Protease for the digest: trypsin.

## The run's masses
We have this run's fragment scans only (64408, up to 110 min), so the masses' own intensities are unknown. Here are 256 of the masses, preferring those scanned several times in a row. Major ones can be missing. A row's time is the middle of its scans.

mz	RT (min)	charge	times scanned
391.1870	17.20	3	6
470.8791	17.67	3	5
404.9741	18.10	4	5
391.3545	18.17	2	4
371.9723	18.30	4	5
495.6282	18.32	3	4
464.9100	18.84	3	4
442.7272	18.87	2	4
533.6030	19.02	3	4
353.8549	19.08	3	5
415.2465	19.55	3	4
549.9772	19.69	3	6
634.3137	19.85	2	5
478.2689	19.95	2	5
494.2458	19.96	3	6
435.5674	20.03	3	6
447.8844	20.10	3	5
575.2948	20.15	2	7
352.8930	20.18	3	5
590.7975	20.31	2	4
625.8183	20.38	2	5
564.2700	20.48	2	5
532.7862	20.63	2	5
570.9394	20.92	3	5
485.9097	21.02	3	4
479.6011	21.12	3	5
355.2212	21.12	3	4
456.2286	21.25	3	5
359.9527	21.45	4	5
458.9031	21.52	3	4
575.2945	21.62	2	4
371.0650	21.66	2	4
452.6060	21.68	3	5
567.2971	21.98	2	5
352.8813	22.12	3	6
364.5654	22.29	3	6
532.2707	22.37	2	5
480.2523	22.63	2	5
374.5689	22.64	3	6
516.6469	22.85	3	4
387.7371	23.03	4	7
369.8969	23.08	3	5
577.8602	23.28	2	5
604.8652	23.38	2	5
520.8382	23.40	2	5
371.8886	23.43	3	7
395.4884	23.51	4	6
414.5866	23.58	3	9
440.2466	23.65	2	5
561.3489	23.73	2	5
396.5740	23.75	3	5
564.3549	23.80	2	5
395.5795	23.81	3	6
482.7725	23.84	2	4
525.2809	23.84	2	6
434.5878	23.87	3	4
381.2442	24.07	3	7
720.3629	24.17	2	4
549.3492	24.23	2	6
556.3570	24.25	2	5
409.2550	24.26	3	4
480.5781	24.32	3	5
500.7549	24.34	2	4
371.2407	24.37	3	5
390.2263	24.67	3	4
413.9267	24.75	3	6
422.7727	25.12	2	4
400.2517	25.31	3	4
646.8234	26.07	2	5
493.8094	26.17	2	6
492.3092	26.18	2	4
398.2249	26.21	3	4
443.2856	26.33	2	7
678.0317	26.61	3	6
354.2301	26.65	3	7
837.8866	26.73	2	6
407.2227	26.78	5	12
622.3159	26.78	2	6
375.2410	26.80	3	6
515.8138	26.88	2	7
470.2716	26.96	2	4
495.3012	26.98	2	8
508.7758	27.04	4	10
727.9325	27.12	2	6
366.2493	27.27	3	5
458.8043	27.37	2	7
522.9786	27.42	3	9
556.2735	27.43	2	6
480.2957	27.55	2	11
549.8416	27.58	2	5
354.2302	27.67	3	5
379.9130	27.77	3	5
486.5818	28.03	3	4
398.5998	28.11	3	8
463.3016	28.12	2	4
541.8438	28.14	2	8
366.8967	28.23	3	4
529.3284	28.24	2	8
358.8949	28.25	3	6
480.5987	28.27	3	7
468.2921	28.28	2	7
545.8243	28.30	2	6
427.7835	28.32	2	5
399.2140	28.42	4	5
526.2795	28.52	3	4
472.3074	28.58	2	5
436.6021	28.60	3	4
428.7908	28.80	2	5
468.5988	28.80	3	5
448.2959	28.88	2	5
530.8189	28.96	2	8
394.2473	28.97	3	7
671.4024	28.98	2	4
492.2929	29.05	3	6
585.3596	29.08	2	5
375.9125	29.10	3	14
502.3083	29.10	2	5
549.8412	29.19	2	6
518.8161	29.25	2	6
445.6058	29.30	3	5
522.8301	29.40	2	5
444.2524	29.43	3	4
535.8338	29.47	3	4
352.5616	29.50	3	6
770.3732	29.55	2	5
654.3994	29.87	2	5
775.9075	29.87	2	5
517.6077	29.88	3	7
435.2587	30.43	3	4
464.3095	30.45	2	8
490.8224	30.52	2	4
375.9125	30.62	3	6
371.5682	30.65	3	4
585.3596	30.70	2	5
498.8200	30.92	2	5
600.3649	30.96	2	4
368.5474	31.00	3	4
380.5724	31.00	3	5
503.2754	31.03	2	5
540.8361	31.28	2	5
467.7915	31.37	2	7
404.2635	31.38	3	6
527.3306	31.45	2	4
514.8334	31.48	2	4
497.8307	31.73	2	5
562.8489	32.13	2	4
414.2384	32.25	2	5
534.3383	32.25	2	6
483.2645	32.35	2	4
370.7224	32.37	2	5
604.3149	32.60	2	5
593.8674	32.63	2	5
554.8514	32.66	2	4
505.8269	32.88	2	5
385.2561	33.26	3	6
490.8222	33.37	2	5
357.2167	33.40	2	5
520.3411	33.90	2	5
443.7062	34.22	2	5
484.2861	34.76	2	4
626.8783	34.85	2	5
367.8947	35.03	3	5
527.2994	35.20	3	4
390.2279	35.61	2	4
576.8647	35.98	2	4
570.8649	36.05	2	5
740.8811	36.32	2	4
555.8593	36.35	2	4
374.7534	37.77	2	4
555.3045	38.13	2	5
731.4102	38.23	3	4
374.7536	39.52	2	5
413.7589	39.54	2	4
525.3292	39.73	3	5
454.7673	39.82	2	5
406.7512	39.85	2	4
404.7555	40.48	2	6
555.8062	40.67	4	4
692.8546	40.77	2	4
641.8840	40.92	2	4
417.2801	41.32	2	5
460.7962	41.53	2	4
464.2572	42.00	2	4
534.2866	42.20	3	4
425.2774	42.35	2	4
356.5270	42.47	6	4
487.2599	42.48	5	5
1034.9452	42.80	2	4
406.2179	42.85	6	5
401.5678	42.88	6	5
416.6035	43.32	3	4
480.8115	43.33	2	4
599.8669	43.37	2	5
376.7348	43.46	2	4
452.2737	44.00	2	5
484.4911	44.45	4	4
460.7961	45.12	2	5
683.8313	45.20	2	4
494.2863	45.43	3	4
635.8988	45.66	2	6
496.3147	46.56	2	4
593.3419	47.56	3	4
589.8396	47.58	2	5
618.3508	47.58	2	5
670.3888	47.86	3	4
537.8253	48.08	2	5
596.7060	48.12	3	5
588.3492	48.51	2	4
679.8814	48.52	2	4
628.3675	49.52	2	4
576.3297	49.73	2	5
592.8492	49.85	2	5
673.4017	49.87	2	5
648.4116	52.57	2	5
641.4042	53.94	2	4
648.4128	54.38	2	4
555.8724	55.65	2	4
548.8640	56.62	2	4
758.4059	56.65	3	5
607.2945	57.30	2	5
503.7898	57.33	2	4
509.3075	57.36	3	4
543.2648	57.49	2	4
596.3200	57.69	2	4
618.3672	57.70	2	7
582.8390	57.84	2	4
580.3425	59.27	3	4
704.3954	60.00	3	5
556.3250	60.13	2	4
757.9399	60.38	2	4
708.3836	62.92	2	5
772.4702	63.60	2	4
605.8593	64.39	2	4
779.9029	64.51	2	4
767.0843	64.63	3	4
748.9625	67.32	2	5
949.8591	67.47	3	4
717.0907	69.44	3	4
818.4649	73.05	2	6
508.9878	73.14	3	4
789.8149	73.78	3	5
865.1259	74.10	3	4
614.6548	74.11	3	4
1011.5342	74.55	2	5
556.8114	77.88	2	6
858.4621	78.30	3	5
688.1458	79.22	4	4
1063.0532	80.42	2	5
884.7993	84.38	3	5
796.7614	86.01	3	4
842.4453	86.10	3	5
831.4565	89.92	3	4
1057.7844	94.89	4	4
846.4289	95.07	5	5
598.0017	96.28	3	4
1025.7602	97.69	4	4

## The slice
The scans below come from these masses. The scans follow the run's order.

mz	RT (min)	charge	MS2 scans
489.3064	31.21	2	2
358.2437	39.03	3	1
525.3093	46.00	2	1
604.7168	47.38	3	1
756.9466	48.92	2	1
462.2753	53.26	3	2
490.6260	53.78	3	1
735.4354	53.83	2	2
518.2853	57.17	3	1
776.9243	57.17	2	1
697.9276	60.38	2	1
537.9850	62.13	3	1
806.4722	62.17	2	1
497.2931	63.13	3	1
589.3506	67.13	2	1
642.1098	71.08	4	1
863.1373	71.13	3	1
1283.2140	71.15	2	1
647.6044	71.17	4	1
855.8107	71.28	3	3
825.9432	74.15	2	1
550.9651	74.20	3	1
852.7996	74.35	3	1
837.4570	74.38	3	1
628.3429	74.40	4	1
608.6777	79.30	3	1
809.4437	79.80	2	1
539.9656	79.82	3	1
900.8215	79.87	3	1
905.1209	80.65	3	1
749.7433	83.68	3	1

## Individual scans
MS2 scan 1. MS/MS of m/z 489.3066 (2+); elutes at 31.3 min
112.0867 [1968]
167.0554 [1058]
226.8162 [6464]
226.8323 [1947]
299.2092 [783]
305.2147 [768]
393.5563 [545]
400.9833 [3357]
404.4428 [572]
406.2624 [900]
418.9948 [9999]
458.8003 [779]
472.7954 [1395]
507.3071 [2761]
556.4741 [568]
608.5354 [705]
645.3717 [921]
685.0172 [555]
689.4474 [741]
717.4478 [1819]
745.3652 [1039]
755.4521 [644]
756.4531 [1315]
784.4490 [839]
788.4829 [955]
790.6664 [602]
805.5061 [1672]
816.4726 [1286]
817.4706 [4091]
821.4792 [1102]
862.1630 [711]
Interpreted peaks: -
Proposed peptides: no peptide assigned

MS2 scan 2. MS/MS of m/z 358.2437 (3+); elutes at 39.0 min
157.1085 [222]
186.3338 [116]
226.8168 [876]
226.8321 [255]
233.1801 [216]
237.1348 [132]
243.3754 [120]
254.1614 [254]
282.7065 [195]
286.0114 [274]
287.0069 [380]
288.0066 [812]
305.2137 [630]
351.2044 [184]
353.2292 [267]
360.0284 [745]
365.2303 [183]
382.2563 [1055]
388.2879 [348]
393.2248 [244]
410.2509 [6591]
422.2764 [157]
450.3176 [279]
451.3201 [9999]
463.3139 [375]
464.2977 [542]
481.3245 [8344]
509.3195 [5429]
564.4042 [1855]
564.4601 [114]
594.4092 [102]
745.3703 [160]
Interpreted peaks: -
Proposed peptides: none found

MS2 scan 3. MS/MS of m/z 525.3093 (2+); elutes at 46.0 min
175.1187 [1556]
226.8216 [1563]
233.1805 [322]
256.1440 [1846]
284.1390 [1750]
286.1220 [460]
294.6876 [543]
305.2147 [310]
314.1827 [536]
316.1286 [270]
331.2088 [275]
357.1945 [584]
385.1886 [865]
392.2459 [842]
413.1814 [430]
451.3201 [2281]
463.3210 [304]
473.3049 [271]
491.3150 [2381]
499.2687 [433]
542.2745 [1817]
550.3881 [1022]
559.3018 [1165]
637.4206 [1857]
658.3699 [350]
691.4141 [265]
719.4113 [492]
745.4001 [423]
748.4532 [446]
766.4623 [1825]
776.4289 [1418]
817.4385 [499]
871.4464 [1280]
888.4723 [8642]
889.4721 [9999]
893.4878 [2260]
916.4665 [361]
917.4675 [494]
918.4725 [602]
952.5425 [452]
Interpreted peaks:
b2 491.3150
y5-NH3 542.2745
y1 175.1187
b5 776.4289
y5 559.3018
internal VPMG 385.1886
b1 392.2459
y3-NH3 314.1827
b4 719.4113
internal PMG 286.1220
y6 658.3699
cleaved tag 305.2147
a2 463.3210
y3 331.2088
b2-H2O 473.3049
a4 691.4141
Proposed peptides:
- [+304.2071]-SVPMGVR, 99%

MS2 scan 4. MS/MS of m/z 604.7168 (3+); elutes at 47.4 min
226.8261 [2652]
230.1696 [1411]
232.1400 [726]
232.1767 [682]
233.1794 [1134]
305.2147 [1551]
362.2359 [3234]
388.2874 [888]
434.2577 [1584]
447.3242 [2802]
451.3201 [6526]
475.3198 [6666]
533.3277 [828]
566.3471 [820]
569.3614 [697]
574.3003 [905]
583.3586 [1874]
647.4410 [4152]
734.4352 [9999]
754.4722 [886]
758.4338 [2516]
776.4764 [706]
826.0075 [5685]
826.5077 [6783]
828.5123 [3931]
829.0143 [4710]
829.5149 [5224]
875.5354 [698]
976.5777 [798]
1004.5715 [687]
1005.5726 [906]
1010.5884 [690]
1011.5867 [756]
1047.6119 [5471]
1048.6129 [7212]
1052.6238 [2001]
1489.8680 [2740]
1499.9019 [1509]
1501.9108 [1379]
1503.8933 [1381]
Interpreted peaks:
y1 451.3201
y3 647.4410
b5 2+ 583.3586
b1 434.2577
cleaved tag 305.2147
b2 533.3277
Proposed peptides:
- [+304.2071]-EVAK[+304.2071]EPVK[+304.2071], 90%

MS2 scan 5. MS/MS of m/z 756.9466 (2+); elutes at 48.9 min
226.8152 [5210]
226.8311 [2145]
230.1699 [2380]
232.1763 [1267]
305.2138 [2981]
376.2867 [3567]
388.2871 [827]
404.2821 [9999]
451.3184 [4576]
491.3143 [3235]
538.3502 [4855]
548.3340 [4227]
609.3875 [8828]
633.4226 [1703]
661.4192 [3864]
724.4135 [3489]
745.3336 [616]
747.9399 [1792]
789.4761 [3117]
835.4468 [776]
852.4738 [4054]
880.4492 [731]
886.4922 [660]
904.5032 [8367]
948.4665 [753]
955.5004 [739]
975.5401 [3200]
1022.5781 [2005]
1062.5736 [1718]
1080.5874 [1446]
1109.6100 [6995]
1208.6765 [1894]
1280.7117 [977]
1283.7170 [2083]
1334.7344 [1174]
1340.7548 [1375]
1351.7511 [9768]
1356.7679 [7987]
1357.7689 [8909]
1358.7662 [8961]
Interpreted peaks:
b1 404.2821
y3 609.3875
b6 904.5032
y8 1109.6100
y2 538.3502
y1 451.3184
b3 548.3340
y5 852.4738
b4 661.4192
a1 376.2867
y4 724.4135
b2 491.3143
b7 975.5401
b5 789.4761
cleaved tag 305.2138
y7 1022.5781
parent-H2O 2+ 747.9399
b8 1062.5736
a4 633.4226
y5-NH3 835.4468
b6-H2O 886.4922
Proposed peptides:
- [+304.2071]-VSGIQDASK[+304.2071], 99%

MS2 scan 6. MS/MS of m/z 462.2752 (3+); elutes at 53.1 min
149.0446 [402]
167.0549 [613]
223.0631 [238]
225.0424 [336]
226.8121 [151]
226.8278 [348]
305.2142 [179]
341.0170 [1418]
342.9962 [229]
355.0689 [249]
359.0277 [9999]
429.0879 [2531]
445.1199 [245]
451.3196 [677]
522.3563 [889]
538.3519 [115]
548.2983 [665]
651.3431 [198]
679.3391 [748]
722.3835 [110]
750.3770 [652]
Interpreted peaks:
y2 522.3563
b4 679.3391
y1 451.3196
b3 548.2983
b5 750.3770
a4 651.3431
cleaved tag 305.2142
a5 722.3835
Proposed peptides:
- [+304.2071]-GEGMAIAK[+304.2071], 99%

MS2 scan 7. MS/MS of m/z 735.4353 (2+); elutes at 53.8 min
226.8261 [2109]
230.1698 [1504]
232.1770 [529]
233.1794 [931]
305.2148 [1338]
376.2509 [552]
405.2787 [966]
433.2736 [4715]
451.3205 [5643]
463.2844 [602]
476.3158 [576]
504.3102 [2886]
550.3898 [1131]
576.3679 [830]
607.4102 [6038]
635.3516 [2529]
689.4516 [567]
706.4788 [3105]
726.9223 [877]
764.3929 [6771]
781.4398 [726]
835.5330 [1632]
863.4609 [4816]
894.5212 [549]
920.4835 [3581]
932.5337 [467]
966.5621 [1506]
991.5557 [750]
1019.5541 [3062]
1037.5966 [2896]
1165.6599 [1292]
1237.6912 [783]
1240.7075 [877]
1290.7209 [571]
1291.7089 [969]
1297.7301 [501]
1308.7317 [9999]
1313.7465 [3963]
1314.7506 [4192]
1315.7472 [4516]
Interpreted peaks:
b4 764.3929
y3 607.4102
y1 451.3205
b5 863.4609
b1 433.2736
b6 920.4835
y4 706.4788
b7 1019.5541
y7 1037.5966
b2 504.3102
b3 635.3516
y6 966.5621
cleaved tag 305.2148
y2 550.3898
a1 405.2787
parent-NH3 2+ 726.9223
a7 991.5557
a2 476.3158
y4-NH3 689.4516
Proposed peptides:
- [+304.2071]-QAMEVGVK[+304.2071], 99%

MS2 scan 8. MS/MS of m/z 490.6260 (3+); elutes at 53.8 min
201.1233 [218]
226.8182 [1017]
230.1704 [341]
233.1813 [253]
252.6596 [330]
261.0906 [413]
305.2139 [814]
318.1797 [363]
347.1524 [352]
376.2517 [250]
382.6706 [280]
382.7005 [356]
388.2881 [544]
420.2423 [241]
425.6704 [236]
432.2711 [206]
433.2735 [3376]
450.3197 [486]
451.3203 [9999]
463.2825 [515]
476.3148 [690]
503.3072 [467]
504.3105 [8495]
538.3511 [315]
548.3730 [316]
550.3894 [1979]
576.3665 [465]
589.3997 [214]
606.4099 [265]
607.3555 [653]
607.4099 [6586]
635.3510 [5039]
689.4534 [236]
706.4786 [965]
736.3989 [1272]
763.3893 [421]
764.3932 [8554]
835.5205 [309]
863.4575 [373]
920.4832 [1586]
Same neutral mass as scan 7, at another charge and at about the same time. Recurring here: that scan's b3, b4, b5, b6, y1, y2, y3 and y4.
Interpreted peaks:
y1 451.3203
b4 764.3932
b2 504.3105
y3 607.4099
b3 635.3510
b1 433.2735
y2 550.3894
b6 920.4832
a4 736.3989
y4 706.4786
cleaved tag 305.2139
a2 476.3148
a3 607.3555
internal ME 261.0906
b5 863.4575
y5 835.5205
y4-NH3 689.4534
y3-H2O 589.3997
Proposed peptides:
- [+304.2071]-QAMEVGVK[+304.2071], 99%

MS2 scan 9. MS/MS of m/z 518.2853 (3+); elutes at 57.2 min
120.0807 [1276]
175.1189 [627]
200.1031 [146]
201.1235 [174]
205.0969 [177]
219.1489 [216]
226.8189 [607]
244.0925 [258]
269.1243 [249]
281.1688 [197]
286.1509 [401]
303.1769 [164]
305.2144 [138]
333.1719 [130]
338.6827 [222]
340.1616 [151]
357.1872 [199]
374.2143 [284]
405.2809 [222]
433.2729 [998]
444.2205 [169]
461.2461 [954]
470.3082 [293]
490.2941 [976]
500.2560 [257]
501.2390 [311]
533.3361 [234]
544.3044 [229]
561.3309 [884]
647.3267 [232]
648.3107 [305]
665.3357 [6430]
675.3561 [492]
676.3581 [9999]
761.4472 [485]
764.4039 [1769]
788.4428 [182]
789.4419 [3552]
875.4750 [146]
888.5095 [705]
Interpreted peaks:
b4 676.3581
y6 665.3357
b5 789.4419
y7 764.4039
imm(F) 120.0807
b1 433.2729
b2 490.2941
y4 461.2461
b3 561.3309
b6 888.5095
y1 175.1189
a5 761.4472
y2-NH3 286.1509
y5-NH3 501.2390
y6-NH3 648.3107
y3 374.2143
internal GAD 244.0925
y5-H2O 500.2560
a3 533.3361
y6-H2O 647.3267
b3-NH3 544.3044
a1 405.2809
y3-NH3 357.1872
internal FG 205.0969
y4-NH3 444.2205
y2 303.1769
internal AQ 200.1031
cleaved tag 305.2144
y6 2+ 333.1719
Proposed peptides:
- [+304.2071]-QGADIVFGSAQR, 99%

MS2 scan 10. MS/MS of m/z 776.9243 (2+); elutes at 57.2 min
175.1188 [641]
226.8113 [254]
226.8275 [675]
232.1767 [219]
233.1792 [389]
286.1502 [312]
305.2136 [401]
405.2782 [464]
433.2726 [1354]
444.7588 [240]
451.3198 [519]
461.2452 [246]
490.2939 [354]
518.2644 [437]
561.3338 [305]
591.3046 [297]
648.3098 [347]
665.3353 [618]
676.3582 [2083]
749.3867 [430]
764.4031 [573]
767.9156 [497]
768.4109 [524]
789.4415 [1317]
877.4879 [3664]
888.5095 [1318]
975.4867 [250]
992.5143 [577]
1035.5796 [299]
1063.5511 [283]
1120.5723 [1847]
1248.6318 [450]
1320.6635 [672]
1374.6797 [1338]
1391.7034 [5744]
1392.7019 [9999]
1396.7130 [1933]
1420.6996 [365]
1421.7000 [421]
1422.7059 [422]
Same neutral mass as scan 9, at another charge and at about the same time. The peaks in common include that scan's b3, b4, b5, b6, y1, y4, y6 and y7.
Interpreted peaks:
y8 877.4879
b4 676.3582
y11 1120.5723
b1 433.2726
b6 888.5095
b5 789.4415
y1 175.1188
y6 665.3353
y9 992.5143
y7 764.4031
parent-NH3 2+ 768.4109
parent-H2O 2+ 767.9156
a1 405.2782
y5 518.2644
cleaved tag 305.2136
b2 490.2939
y6-NH3 648.3098
y2-NH3 286.1502
b3 561.3338
b7 1035.5796
y10 1063.5511
y9-NH3 975.4867
y4 461.2452
Proposed peptides:
- [+304.2071]-QGADIVFGSAQR, 99%

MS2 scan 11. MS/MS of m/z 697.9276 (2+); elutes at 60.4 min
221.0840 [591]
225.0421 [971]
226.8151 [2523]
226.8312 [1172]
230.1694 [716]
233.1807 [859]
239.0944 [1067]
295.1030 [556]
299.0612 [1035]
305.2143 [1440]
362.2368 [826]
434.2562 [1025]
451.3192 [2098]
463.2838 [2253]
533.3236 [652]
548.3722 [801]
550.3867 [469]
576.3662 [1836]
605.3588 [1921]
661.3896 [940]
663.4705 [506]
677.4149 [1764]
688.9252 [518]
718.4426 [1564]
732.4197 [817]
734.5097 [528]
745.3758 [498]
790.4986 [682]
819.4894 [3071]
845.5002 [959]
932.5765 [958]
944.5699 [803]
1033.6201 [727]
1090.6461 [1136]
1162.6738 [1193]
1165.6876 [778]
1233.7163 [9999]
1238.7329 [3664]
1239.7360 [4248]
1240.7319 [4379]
Interpreted peaks:
y5 819.4894
b2 463.2838
y1 451.3192
b3 576.3662
cleaved tag 305.2143
y6 932.5765
b1 362.2368
a3 548.3722
y7 1033.6201
parent-H2O 2+ 688.9252
Proposed peptides:
- [+304.2071]-GTLPSPSK[+304.2071], 65%
- other, 35%
Probably mixed in: [+304.2071]-EVQALVK[+304.2071]/2 at m/z 697.95, with b2 533.3236, y2 550.3867, y3 663.4705, b4 732.4197, y4 734.5097, b5 845.5002, b6 944.5699

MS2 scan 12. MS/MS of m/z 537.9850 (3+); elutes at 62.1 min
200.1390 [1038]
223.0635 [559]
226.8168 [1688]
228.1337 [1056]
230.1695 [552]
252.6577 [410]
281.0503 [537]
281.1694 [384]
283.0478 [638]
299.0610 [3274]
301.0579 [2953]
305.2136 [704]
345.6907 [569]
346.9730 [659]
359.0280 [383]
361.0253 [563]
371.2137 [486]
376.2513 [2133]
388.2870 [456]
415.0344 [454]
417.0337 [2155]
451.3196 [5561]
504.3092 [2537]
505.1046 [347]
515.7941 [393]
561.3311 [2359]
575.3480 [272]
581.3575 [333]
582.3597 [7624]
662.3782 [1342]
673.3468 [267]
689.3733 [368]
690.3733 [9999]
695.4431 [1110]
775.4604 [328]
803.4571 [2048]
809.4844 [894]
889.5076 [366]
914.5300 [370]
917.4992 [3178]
Interpreted peaks:
b4 690.3733
y2 582.3597
y1 451.3196
b6 917.4992
b2 504.3092
b3 561.3311
b1 376.2513
b5 803.4571
a4 662.3782
y3 695.4431
internal IN 228.1337
internal IN-CO 200.1390
y4 809.4844
cleaved tag 305.2136
a6 889.5076
a5 775.4604
b4-NH3 673.3468
Proposed peptides:
- [+304.2071]-AQGEINIMK[+304.2071], 99%

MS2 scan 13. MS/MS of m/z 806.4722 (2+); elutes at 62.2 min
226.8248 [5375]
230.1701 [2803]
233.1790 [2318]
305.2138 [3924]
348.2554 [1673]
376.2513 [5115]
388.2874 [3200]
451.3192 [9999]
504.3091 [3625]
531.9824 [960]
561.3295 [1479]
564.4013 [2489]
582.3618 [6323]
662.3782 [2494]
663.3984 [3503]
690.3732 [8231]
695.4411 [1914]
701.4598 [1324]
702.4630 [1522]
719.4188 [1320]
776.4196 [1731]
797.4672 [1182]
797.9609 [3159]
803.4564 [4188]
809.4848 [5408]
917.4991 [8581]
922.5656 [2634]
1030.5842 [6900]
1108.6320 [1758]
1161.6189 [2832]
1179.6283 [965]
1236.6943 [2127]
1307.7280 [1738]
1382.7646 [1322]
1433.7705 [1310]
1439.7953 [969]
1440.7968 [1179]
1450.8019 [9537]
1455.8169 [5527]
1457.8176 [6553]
Same neutral mass as scan 12, at another charge and at about the same time. Recurring here: scan 12's b3, b4, b5, b6, y1, y2, y3 and y4.
Interpreted peaks:
y1 451.3192
b6 917.4991
b4 690.3732
b7 1030.5842
y2 582.3618
y4 809.4848
b1 376.2513
b5 803.4564
cleaved tag 305.2138
b2 504.3091
parent-NH3 2+ 797.9609
b8 1161.6189
y5 922.5656
a4 662.3782
y8 1236.6943
y3 695.4411
y7 1108.6320
a1 348.2554
b3 561.3295
parent-H2O 2+ 797.4672
Proposed peptides:
- [+304.2071]-AQGEINIMK[+304.2071], 99%

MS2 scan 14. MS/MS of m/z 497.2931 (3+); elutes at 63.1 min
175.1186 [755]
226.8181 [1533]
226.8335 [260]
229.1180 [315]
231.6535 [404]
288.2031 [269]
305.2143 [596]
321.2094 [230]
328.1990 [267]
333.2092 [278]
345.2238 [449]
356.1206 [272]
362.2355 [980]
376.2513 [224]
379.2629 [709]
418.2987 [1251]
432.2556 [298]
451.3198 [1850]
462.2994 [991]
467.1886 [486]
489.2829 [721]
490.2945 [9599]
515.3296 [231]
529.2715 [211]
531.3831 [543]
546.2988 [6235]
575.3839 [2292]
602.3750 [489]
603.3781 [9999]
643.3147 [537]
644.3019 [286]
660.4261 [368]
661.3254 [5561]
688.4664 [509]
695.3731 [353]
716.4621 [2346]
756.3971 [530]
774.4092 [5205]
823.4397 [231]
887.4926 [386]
Interpreted peaks:
b3 603.3781
b2 490.2945
y6 546.2988
y7 661.3254
y8 774.4092
b4 716.4621
a3 575.3839
a2 462.2994
b1 362.2355
y1 175.1186
cleaved tag 305.2143
y7-H2O 643.3147
y8-H2O 756.3971
a4 688.4664
y3 345.2238
y9 887.4926
internal LD 229.1180
y4 432.2556
y7-NH3 644.3019
y2 288.2031
y3-NH3 328.1990
y6-NH3 529.2715
Proposed peptides:
- [+304.2071]-GQLILDGGSGIR, 99%

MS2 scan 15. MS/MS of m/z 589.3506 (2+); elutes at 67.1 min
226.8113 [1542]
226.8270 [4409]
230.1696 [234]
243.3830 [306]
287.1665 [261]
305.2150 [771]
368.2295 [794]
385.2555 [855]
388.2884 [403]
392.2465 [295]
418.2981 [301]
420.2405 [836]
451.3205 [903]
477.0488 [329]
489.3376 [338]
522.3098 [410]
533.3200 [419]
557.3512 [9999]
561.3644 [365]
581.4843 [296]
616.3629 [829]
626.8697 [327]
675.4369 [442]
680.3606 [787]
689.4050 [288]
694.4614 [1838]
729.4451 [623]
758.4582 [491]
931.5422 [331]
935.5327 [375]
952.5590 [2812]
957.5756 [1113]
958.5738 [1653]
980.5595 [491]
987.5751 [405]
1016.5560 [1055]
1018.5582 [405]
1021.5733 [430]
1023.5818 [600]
Interpreted peaks:
parent-CH4SO 2+ 557.3512
y6-CH4SO 694.4614
y3 385.2555
b1 420.2405
b3-CH4SO 616.3629
y3-NH3 368.2295
b3 680.3606
cleaved tag 305.2150
b4-CH4SO 729.4451
y6 758.4582
b2 533.3200
a1 392.2465
Proposed peptides:
- [+304.2071]-DIM[+15.9949]LPLR, 85%
- [+304.2071]-DLM[+15.9949]IPLR, 5%
The I/L forms fit the peaks equally well.

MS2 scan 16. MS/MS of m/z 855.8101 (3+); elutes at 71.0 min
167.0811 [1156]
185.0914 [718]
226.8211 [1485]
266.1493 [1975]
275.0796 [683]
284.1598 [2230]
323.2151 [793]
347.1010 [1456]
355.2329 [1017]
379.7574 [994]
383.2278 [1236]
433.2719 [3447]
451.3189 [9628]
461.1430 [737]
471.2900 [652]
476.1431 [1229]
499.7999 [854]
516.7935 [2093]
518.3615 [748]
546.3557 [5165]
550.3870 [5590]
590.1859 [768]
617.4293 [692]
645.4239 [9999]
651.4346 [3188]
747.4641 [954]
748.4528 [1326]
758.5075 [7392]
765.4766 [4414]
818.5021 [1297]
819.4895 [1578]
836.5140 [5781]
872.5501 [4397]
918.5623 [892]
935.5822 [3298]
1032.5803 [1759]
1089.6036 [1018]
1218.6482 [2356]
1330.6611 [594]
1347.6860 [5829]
Interpreted peaks:
b3 645.4239
y1 451.3189
b4 758.5075
b9 1347.6860
y5 836.5140
y2 550.3870
b2 546.3557
y4 765.4766
b5 872.5501
b1 433.2719
y6 935.5822
y3 651.4346
b8 1218.6482
internal PSV 284.1598
internal PSV-H2O 266.1493
b6 1032.5803
y5-NH3 819.4895
internal C[+57.0215]GE 347.1010
y4-NH3 748.4528
y5-H2O 818.5021
internal PSVV 383.2278
internal C[+57.0215]GEE 476.1431
internal PS-H2O 167.0811
b7 1089.6036
y4-H2O 747.4641
y6-NH3 918.5623
a2 518.3615
internal NC[+57.0215]GE 461.1430
internal PS 185.0914
a3 617.4293
internal NC[+57.0215] 275.0796
b9-NH3 1330.6611
Proposed peptides:
- [+304.2071]-QIVLNC[+57.0215]GEEPSVVANTVK[+304.2071], 99%

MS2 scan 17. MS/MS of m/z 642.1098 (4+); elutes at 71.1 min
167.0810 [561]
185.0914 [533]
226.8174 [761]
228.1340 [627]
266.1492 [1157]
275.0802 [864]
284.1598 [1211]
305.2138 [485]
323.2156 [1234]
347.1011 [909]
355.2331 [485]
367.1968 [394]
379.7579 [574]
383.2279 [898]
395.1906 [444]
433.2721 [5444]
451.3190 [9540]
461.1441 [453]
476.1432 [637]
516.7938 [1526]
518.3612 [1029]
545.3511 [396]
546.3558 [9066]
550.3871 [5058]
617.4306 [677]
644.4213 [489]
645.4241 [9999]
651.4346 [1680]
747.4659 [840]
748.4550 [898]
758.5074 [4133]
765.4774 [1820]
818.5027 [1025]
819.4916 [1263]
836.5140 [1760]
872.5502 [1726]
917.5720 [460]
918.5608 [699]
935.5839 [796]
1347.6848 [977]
Same neutral mass as scan 16, at another charge and at about the same time. Shared peaks include scan 16's b5, b9, y1, y2, y3, y4, y5 and y6.
Interpreted peaks:
b3 645.4241
y1 451.3190
b2 546.3558
b1 433.2721
y2 550.3871
b4 758.5074
y4 765.4774
y5 836.5140
b5 872.5502
y3 651.4346
y5-NH3 819.4916
internal PSV 284.1598
internal PSV-H2O 266.1492
a2 518.3612
y5-H2O 818.5027
b9 1347.6848
internal C[+57.0215]GE 347.1011
internal PSVV 383.2279
y4-NH3 748.4550
internal NC[+57.0215] 275.0802
y4-H2O 747.4659
y6 935.5839
y6-NH3 918.5608
a3 617.4306
internal C[+57.0215]GEE 476.1432
internal LN 228.1340
internal PS-H2O 167.0810
internal PS 185.0914
cleaved tag 305.2138
y6-H2O 917.5720
internal NC[+57.0215]GE 461.1441
Proposed peptides:
- [+304.2071]-QIVLNC[+57.0215]GEEPSVVANTVK[+304.2071], 99%

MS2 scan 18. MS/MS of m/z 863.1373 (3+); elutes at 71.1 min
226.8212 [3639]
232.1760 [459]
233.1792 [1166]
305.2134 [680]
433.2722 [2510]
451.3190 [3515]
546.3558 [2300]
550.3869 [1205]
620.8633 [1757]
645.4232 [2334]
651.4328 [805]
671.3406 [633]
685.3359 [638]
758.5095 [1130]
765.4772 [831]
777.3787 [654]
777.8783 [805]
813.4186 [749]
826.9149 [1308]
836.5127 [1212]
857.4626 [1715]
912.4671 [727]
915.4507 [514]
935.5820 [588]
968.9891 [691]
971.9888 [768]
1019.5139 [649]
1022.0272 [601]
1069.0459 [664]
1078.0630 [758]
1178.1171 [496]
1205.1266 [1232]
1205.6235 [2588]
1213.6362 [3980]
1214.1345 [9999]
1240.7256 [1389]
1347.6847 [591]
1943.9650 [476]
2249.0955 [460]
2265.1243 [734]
Interpreted peaks: -
Proposed peptides: unassigned

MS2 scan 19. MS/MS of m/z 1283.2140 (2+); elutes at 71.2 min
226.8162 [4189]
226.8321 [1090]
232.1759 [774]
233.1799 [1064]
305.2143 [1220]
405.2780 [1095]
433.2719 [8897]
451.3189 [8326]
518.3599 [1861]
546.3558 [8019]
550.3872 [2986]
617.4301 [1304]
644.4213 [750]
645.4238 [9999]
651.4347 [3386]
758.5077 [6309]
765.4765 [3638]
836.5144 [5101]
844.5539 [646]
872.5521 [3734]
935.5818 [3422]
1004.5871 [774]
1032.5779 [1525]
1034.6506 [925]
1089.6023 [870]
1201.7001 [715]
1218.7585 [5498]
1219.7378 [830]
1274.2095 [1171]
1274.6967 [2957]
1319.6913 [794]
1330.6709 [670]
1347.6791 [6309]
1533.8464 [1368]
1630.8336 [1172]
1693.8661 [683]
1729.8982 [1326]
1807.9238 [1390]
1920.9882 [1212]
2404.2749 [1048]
The same neutral mass as scan 17, in a different charge state and at about the same time. Recurring here: scan 17's b5, b9, y1, y2, y3, y4, y5 and y6.
Interpreted peaks:
b3 645.4238
b1 433.2719
y1 451.3189
b2 546.3558
b4 758.5077
b9 1347.6791
y5 836.5144
b5 872.5521
y4 765.4765
y6 935.5818
y3 651.4347
y2 550.3872
parent-NH3 2+ 1274.6967
a2 518.3599
b6 1032.5779
y14 1807.9238
y12 1533.8464
b13 1729.8982
a3 617.4301
cleaved tag 305.2143
y15 1920.9882
b12 1630.8336
parent-H2O 2+ 1274.2095
a1 405.2780
y7 1034.6506
b7 1089.6023
a9 1319.6913
a6 1004.5871
y9-NH3 1201.7001
y13 1693.8661
b9-NH3 1330.6709
a5 844.5539
Proposed peptides:
- [+304.2071]-QIVLNC[+57.0215]GEEPSVVANTVK[+304.2071], 99%

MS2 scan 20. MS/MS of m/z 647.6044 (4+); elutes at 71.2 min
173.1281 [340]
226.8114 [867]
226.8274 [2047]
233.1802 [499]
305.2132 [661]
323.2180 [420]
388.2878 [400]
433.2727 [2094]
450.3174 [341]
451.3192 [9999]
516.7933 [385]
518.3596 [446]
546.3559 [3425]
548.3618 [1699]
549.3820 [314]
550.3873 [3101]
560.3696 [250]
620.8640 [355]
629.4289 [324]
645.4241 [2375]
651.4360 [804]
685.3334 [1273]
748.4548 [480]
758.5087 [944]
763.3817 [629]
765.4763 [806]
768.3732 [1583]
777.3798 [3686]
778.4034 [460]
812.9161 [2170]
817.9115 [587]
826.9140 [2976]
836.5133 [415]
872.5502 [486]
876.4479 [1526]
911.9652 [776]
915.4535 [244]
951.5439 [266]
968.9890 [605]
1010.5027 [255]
Compared with scan 19, this peptide measures about 21.98 Da heavier. Shared peaks include that scan's b3, b4, b5, y1, y2, y3, y4 and y5.
Interpreted peaks:
y1 451.3192
b2 546.3559
y2 550.3873
b3 645.4241
b1 433.2727
b4 758.5087
y4 765.4763
y3 651.4360
cleaved tag 305.2132
b5 872.5502
y4-NH3 748.4548
a2 518.3596
y5 836.5133
y14 2+ 915.4535
Proposed peptides:
- [+304.2071]-QIVLNC[+57.0215]GEEPSVVANTVK[+304.2071] and a sodium ion in place of a proton (+21.982 Da), position not fixed by the fragments, 90%

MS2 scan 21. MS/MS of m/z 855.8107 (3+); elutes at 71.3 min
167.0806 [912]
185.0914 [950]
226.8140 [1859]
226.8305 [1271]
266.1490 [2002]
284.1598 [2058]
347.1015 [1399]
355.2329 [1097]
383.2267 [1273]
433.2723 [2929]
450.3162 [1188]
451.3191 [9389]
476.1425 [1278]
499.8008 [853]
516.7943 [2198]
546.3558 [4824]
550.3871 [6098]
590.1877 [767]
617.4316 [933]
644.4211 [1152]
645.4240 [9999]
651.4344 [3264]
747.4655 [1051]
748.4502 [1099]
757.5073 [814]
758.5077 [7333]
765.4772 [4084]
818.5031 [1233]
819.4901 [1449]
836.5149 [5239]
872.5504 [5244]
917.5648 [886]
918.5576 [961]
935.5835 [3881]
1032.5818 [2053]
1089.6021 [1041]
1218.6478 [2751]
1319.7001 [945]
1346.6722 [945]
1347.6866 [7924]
Same neutral mass as scan 17, in a different charge state and at about the same time. Shared peaks include that scan's b5, b9, y1, y2, y3, y4, y5 and y6.
Interpreted peaks:
b3 645.4240
y1 451.3191
b9 1347.6866
b4 758.5077
y2 550.3871
b5 872.5504
y5 836.5149
b2 546.3558
y4 765.4772
y6 935.5835
y3 651.4344
b1 433.2723
b8 1218.6478
internal PSV 284.1598
b6 1032.5818
internal PSV-H2O 266.1490
y5-NH3 819.4901
internal C[+57.0215]GE 347.1015
internal C[+57.0215]GEE 476.1425
internal PSVV 383.2267
y5-H2O 818.5031
y4-NH3 748.4502
y4-H2O 747.4655
b7 1089.6021
y6-NH3 918.5576
internal PS 185.0914
a9 1319.7001
a3 617.4316
internal PS-H2O 167.0806
y6-H2O 917.5648
Proposed peptides:
- [+304.2071]-QIVLNC[+57.0215]GEEPSVVANTVK[+304.2071], 99%

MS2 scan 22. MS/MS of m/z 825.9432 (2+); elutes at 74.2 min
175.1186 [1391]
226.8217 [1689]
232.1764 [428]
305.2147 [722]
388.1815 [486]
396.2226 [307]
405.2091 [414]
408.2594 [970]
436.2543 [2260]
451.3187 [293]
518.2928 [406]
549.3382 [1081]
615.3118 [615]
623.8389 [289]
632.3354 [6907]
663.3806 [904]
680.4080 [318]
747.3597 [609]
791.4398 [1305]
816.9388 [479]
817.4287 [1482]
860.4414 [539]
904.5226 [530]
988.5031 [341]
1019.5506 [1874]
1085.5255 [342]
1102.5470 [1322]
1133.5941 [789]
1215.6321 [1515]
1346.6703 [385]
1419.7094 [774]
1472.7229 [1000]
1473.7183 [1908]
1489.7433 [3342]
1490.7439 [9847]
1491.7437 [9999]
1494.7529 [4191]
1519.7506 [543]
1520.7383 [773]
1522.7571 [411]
Interpreted peaks:
y5 632.3354
b1 436.2543
b6 1019.5506
y10 1215.6321
parent-NH3 2+ 817.4287
y1 175.1186
y9 1102.5470
b4 791.4398
b2 549.3382
a1 408.2594
b3 663.3806
b7 1133.5941
cleaved tag 305.2147
y5-NH3 615.3118
y6 747.3597
y7 860.4414
b5 904.5226
y3-NH3 388.1815
parent-H2O 2+ 816.9388
y3 405.2091
y4 518.2928
y9-NH3 1085.5255
y8 988.5031
Proposed peptides:
- [+304.2071]-MLNQLDNLTER, 99%

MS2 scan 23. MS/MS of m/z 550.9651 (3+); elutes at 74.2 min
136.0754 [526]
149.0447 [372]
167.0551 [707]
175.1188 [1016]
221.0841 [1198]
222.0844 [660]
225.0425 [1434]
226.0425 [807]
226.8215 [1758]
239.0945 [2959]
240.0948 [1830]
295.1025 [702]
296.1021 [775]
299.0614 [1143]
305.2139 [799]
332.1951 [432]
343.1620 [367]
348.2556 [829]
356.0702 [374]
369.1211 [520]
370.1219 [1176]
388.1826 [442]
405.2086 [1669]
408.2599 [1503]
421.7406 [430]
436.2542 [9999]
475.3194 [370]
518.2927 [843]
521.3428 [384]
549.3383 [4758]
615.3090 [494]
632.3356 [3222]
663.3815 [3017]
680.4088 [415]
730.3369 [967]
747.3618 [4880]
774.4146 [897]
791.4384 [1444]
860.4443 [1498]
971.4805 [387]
Same neutral mass as scan 22, at another charge and at about the same time. Recurring here: scan 22's b3, b4, y1, y3, y4, y5, y6 and y7.
Interpreted peaks:
b1 436.2542
y6 747.3618
b2 549.3383
y5 632.3356
b3 663.3815
y3 405.2086
a1 408.2599
y7 860.4443
b4 791.4384
y1 175.1188
y6-NH3 730.3369
b4-NH3 774.4146
y4 518.2927
cleaved tag 305.2139
y5-NH3 615.3090
y3-NH3 388.1826
y8-NH3 971.4805
a2 521.3428
internal LDN 343.1620
Proposed peptides:
- [+304.2071]-MLNQLDNLTER, 99%

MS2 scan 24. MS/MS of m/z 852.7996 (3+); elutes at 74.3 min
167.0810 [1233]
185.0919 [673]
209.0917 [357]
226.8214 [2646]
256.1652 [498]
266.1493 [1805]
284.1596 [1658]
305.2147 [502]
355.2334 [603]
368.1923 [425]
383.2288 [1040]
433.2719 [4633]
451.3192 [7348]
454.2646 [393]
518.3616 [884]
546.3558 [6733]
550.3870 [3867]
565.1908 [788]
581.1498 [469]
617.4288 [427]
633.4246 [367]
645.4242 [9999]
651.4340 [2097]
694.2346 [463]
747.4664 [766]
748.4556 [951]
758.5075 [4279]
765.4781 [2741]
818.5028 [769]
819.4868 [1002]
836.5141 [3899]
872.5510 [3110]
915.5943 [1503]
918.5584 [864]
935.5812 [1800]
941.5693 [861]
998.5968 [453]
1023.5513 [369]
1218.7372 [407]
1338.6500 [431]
Against scan 16, the neutral mass is about 9.03 Da lighter. The peaks in common include that scan's b4, b5, y1, y2, y3, y4, y5 and y6. Moved by the same mass: that scan's b6 to 1023.5513, b9 to 1338.6500.
Interpreted peaks:
b3 645.4242
y1 451.3192
b2 546.3558
b1 433.2719
b4 758.5075
y5 836.5141
y2 550.3870
b5 872.5510
y4 765.4781
y3 651.4340
internal PSV-H2O 266.1493
y6 935.5812
internal PSV 284.1596
internal PS-H2O 167.0810
internal PSVV 383.2288
y5-NH3 819.4868
y4-NH3 748.4556
a2 518.3616
y6-NH3 918.5584
y5-H2O 818.5028
y4-H2O 747.4664
internal PS 185.0919
cleaved tag 305.2147
b9 1338.6500
a3 617.4288
y9 1218.7372
internal PSVVA 454.2646
b6 1023.5513
y3-H2O 633.4246
Proposed peptides:
- [+304.2071]-QIVLNC[+47.9847]GEEPSVVANTVK[+304.2071], 85%
- other, 15%

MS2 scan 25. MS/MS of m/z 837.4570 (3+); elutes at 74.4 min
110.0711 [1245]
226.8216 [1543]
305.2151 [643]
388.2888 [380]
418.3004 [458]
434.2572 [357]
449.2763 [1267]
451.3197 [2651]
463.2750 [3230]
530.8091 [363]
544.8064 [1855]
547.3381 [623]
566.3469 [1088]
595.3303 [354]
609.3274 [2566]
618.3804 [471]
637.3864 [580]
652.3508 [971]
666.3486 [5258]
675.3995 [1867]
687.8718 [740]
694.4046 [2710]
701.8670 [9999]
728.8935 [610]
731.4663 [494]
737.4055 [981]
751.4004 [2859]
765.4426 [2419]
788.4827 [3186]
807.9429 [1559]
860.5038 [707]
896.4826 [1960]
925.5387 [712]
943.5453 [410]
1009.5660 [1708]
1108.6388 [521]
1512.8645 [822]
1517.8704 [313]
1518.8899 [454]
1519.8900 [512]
Interpreted peaks:
b9 2+ 701.8670
b8 2+ 666.3486
b5 2+ 463.2750
b4 788.4827
b10 2+ 751.4004
y4 694.4046
y1 451.3197
b7 2+ 609.3274
y5 765.4426
y6 896.4826
b3 675.3995
b6 2+ 544.8064
y7 1009.5660
b11 2+ 807.9429
imm(H) 110.0711
y2 566.3469
b5 925.5387
cleaved tag 305.2151
b2 547.3381
y3 637.3864
y8 1108.6388
b1 434.2572
Proposed peptides:
- [+304.2071]-ELQLHYENAVLMAGADK[+304.2071], 99%

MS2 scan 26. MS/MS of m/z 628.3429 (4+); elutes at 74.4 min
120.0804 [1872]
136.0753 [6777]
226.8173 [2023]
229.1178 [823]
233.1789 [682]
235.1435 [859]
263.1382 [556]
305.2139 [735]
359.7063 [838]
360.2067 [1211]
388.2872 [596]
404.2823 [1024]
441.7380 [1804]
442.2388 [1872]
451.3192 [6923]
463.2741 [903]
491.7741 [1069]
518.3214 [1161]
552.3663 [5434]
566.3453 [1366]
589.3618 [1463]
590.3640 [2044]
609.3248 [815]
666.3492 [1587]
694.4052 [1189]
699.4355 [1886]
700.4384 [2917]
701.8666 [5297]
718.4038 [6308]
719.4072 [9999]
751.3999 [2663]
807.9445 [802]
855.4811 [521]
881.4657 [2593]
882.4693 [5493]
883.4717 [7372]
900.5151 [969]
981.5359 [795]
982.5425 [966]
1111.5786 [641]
Same neutral mass as scan 25, in a different charge state and at about the same time. Recurring here: scan 25's b7 2+, b8 2+, b9 2+, b10 2+, b11 2+, y1, y2 and y4.
Interpreted peaks:
y1 451.3192
imm(Y) 136.0753
b9 2+ 701.8666
b10 2+ 751.3999
b8 2+ 666.3492
y2 566.3453
y4 694.4052
b5 2+ 463.2741
b7 2+ 609.3248
b11 2+ 807.9445
cleaved tag 305.2139
Proposed peptides:
- [+304.2071]-ELQLHYENAVLMAGADK[+304.2071], 99%
Probably mixed in: [+304.2071]-VNAEYVEAFTK[+304.2071]/3 at m/z 627.02, with b2 518.3214, y2 552.3663, b3 589.3618, y3 699.4355, b4 718.4038, b5 881.4657

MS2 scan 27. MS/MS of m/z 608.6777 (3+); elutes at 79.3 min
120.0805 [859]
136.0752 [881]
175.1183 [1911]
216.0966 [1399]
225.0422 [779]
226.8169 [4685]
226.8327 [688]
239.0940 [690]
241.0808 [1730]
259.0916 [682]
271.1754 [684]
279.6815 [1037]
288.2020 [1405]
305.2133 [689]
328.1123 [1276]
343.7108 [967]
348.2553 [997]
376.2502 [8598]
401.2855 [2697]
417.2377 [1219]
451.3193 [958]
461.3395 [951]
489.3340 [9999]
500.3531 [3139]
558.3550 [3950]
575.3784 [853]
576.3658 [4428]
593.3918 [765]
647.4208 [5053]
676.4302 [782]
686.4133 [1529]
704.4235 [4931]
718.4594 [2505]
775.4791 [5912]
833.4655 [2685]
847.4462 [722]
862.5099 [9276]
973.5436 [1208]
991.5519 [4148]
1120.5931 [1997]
Interpreted peaks:
b2 489.3340
y8 862.5099
b1 376.2502
y7 775.4791
y5 647.4208
b4 704.4235
b3 576.3658
y9 991.5519
b3-H2O 558.3550
y4 500.3531
y3 401.2855
b5 833.4655
y6 718.4594
y10 1120.5931
y1 175.1183
internal EE-H2O 241.0808
b4-H2O 686.4133
y2 288.2020
internal SQ 216.0966
y9-H2O 973.5436
a1 348.2553
a2 461.3395
imm(F) 120.0805
a4 676.4302
cleaved tag 305.2133
y2-NH3 271.1754
internal EE 259.0916
Proposed peptides:
- [+304.2071]-AISQEESGAFVLLR, 99%

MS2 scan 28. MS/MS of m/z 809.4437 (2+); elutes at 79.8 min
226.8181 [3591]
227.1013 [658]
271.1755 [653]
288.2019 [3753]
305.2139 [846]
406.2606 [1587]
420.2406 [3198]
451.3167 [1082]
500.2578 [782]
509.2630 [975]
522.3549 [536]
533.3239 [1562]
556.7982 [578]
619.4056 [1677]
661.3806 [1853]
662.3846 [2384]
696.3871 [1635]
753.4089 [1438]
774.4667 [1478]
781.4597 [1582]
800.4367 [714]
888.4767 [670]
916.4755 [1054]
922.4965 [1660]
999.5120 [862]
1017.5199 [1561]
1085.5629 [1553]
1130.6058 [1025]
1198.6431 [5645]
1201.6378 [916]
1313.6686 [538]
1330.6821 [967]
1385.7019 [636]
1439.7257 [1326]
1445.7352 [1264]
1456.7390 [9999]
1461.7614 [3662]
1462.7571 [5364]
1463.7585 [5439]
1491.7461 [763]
Interpreted peaks:
y10 1198.6431
y2 288.2019
b1 420.2406
y8 922.4965
b3 696.3871
b2 533.3239
b6 1017.5199
y9 1085.5629
b4 753.4089
b5 916.4755
b7 1130.6058
b9 1330.6821
b8 1201.6378
b6-H2O 999.5120
cleaved tag 305.2139
parent-H2O 2+ 800.4367
a5 888.4767
y2-NH3 271.1755
Proposed peptides:
- [+304.2071]-DLYGYTLAELR, 99%

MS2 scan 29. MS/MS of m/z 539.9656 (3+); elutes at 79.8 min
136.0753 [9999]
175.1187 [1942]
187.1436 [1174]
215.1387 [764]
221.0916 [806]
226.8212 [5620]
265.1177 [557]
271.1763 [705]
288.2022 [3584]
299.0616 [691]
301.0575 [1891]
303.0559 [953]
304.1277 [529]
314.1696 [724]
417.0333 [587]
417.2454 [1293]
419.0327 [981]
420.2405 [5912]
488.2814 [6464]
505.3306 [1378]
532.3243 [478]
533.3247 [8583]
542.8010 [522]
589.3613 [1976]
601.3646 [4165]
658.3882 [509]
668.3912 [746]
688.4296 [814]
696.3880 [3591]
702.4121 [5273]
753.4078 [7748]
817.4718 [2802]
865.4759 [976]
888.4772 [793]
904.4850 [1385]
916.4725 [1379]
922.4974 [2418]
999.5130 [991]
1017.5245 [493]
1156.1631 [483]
The same neutral mass as scan 28, at another charge and at about the same time. Recurring here: that scan's b1, b2, b3, b4, b5, b6, y2 and y8.
Interpreted peaks:
imm(Y) 136.0753
b2 533.3247
b4 753.4078
y4 488.2814
b1 420.2405
y6 702.4121
y5 601.3646
b3 696.3880
y2 288.2022
y8 922.4974
y1 175.1187
y8-H2O 904.4850
b5 916.4725
a2 505.3306
y3 417.2454
internal TL-CO 187.1436
b6-H2O 999.5130
y7 865.4759
internal YG 221.0916
a5 888.4772
internal TL 215.1387
a3 668.3912
internal LAE 314.1696
y2-NH3 271.1763
internal YT 265.1177
b6 1017.5245
Proposed peptides:
- [+304.2071]-DLYGYTLAELR, 99%

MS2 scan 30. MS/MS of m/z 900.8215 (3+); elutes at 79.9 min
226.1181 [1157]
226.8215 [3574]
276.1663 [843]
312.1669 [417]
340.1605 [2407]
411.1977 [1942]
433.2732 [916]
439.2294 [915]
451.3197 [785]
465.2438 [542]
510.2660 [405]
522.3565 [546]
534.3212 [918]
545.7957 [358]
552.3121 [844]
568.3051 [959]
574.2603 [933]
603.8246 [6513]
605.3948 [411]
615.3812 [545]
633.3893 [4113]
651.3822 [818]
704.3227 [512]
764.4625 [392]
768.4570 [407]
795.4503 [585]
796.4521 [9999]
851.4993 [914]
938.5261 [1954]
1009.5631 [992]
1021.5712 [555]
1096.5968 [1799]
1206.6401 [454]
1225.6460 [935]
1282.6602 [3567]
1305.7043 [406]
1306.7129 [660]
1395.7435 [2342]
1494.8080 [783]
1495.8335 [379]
Interpreted peaks:
b4 796.4521
b3 633.3893
y12 1282.6602
internal PQN 340.1605
y13 1395.7435
y8 938.5261
internal PQNA 411.1977
y10 1096.5968
internal PQ 226.1181
y9 1009.5631
y11 1225.6460
b2 534.3212
b1 433.2732
y3 439.2294
y7 851.4993
y4 552.3121
y2 276.1663
y5 651.3822
y14 1494.8080
b6 1021.5712
b3-H2O 615.3812
b8 1206.6401
a3 605.3948
a4 768.4570
b9 1305.7043
internal PQNAV 510.2660
y6 764.4625
Proposed peptides:
- [+304.2071]-QTVYPQNAVIGQ[+0.9840]SASSIVLYTR, 99%

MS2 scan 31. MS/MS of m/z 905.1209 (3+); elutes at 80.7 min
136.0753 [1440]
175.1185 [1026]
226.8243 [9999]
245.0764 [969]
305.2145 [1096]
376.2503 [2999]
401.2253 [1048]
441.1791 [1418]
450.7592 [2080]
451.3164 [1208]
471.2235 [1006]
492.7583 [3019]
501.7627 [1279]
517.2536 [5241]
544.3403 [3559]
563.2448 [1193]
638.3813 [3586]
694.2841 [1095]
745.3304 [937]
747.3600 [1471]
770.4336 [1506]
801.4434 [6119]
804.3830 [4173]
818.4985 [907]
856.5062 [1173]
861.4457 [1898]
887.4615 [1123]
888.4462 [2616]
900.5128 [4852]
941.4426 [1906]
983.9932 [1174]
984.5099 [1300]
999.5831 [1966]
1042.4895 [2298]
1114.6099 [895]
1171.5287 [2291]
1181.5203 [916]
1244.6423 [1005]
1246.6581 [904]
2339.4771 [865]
Interpreted peaks:
b4 801.4434
y4 517.2536
b5 900.5128
y7 804.3830
b3 638.3813
y9 1042.4895
y10 1171.5287
b6 999.5831
y8 941.4426
y6 747.3600
imm(Y) 136.0753
cleaved tag 305.2145
y1 175.1185
y8 2+ 471.2235
internal DE 245.0764
b7 1114.6099
Proposed peptides:
- [+304.2071]-YGLYVVDEANIETHGMVPMNR selected as M+1, 99%

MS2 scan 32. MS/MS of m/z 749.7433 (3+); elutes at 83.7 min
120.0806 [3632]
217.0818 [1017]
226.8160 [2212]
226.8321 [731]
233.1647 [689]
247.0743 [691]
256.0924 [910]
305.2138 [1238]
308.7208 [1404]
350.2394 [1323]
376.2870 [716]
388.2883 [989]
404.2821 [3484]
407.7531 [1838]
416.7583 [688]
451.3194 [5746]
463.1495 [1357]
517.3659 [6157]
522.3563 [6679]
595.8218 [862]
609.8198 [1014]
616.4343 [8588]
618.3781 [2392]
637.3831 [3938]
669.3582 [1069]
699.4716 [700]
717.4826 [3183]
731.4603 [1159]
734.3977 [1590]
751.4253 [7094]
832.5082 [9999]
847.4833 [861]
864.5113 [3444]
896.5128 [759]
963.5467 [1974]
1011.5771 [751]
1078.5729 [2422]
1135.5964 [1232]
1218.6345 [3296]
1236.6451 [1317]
Interpreted peaks:
b5 832.5082
b3 616.4343
y4 751.4253
y2 522.3563
b2 517.3659
y1 451.3194
y3 637.3831
imm(F) 120.0806
b1 404.2821
y5 864.5113
b9-H2O 1218.6345
b4 717.4826
b7 1078.5729
b6 963.5467
y4-NH3 734.3977
internal TDMD 463.1495
b9 1236.6451
cleaved tag 305.2138
b8 1135.5964
internal TD 217.0818
y5-NH3 847.4833
y6 1011.5771
a1 376.2870
b4-H2O 699.4716
internal DM 247.0743
Proposed peptides:
- [+304.2071]-VIVTDMDGTFLNDAK[+304.2071], 99%

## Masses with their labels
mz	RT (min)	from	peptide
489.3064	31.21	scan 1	unknown
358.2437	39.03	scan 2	unknown
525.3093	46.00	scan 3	[+304.2071]-SVPMGVR
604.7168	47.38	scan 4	[+304.2071]-EVAK[+304.2071]EPVK[+304.2071]
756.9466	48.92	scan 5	[+304.2071]-VSGIQDASK[+304.2071]
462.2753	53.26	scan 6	[+304.2071]-GEGMAIAK[+304.2071]
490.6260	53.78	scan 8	[+304.2071]-QAMEVGVK[+304.2071]
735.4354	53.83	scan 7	[+304.2071]-QAMEVGVK[+304.2071]
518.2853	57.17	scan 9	[+304.2071]-QGADIVFGSAQR
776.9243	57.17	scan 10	[+304.2071]-QGADIVFGSAQR
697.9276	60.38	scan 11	[+304.2071]-GTLPSPSK[+304.2071] (uncertain)
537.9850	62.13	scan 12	[+304.2071]-AQGEINIMK[+304.2071]
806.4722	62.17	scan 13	[+304.2071]-AQGEINIMK[+304.2071]
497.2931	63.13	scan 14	[+304.2071]-GQLILDGGSGIR
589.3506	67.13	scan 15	[+304.2071]-DIM[+15.9949]LPLR
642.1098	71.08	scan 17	[+304.2071]-QIVLNC[+57.0215]GEEPSVVANTVK[+304.2071]
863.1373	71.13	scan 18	unknown
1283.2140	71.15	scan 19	[+304.2071]-QIVLNC[+57.0215]GEEPSVVANTVK[+304.2071]
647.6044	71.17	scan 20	[+304.2071]-QIVLNC[+57.0215]GEEPSVVANTVK[+304.2071] plus a sodium ion in place of a proton (+21.982 Da), site not determined
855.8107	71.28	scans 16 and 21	[+304.2071]-QIVLNC[+57.0215]GEEPSVVANTVK[+304.2071]
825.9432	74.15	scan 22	[+304.2071]-MLNQLDNLTER
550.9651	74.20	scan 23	[+304.2071]-MLNQLDNLTER
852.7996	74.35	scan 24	[+304.2071]-QIVLNC[+47.9847]GEEPSVVANTVK[+304.2071]
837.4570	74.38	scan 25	[+304.2071]-ELQLHYENAVLMAGADK[+304.2071]
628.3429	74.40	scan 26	[+304.2071]-ELQLHYENAVLMAGADK[+304.2071]
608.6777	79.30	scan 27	[+304.2071]-AISQEESGAFVLLR
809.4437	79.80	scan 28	[+304.2071]-DLYGYTLAELR
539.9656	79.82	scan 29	[+304.2071]-DLYGYTLAELR
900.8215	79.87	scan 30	[+304.2071]-QTVYPQNAVIGQ[+0.9840]SASSIVLYTR
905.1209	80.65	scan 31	[+304.2071]-YGLYVVDEANIETHGMVPMNR selected as M+1
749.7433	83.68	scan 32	[+304.2071]-VIVTDMDGTFLNDAK[+304.2071]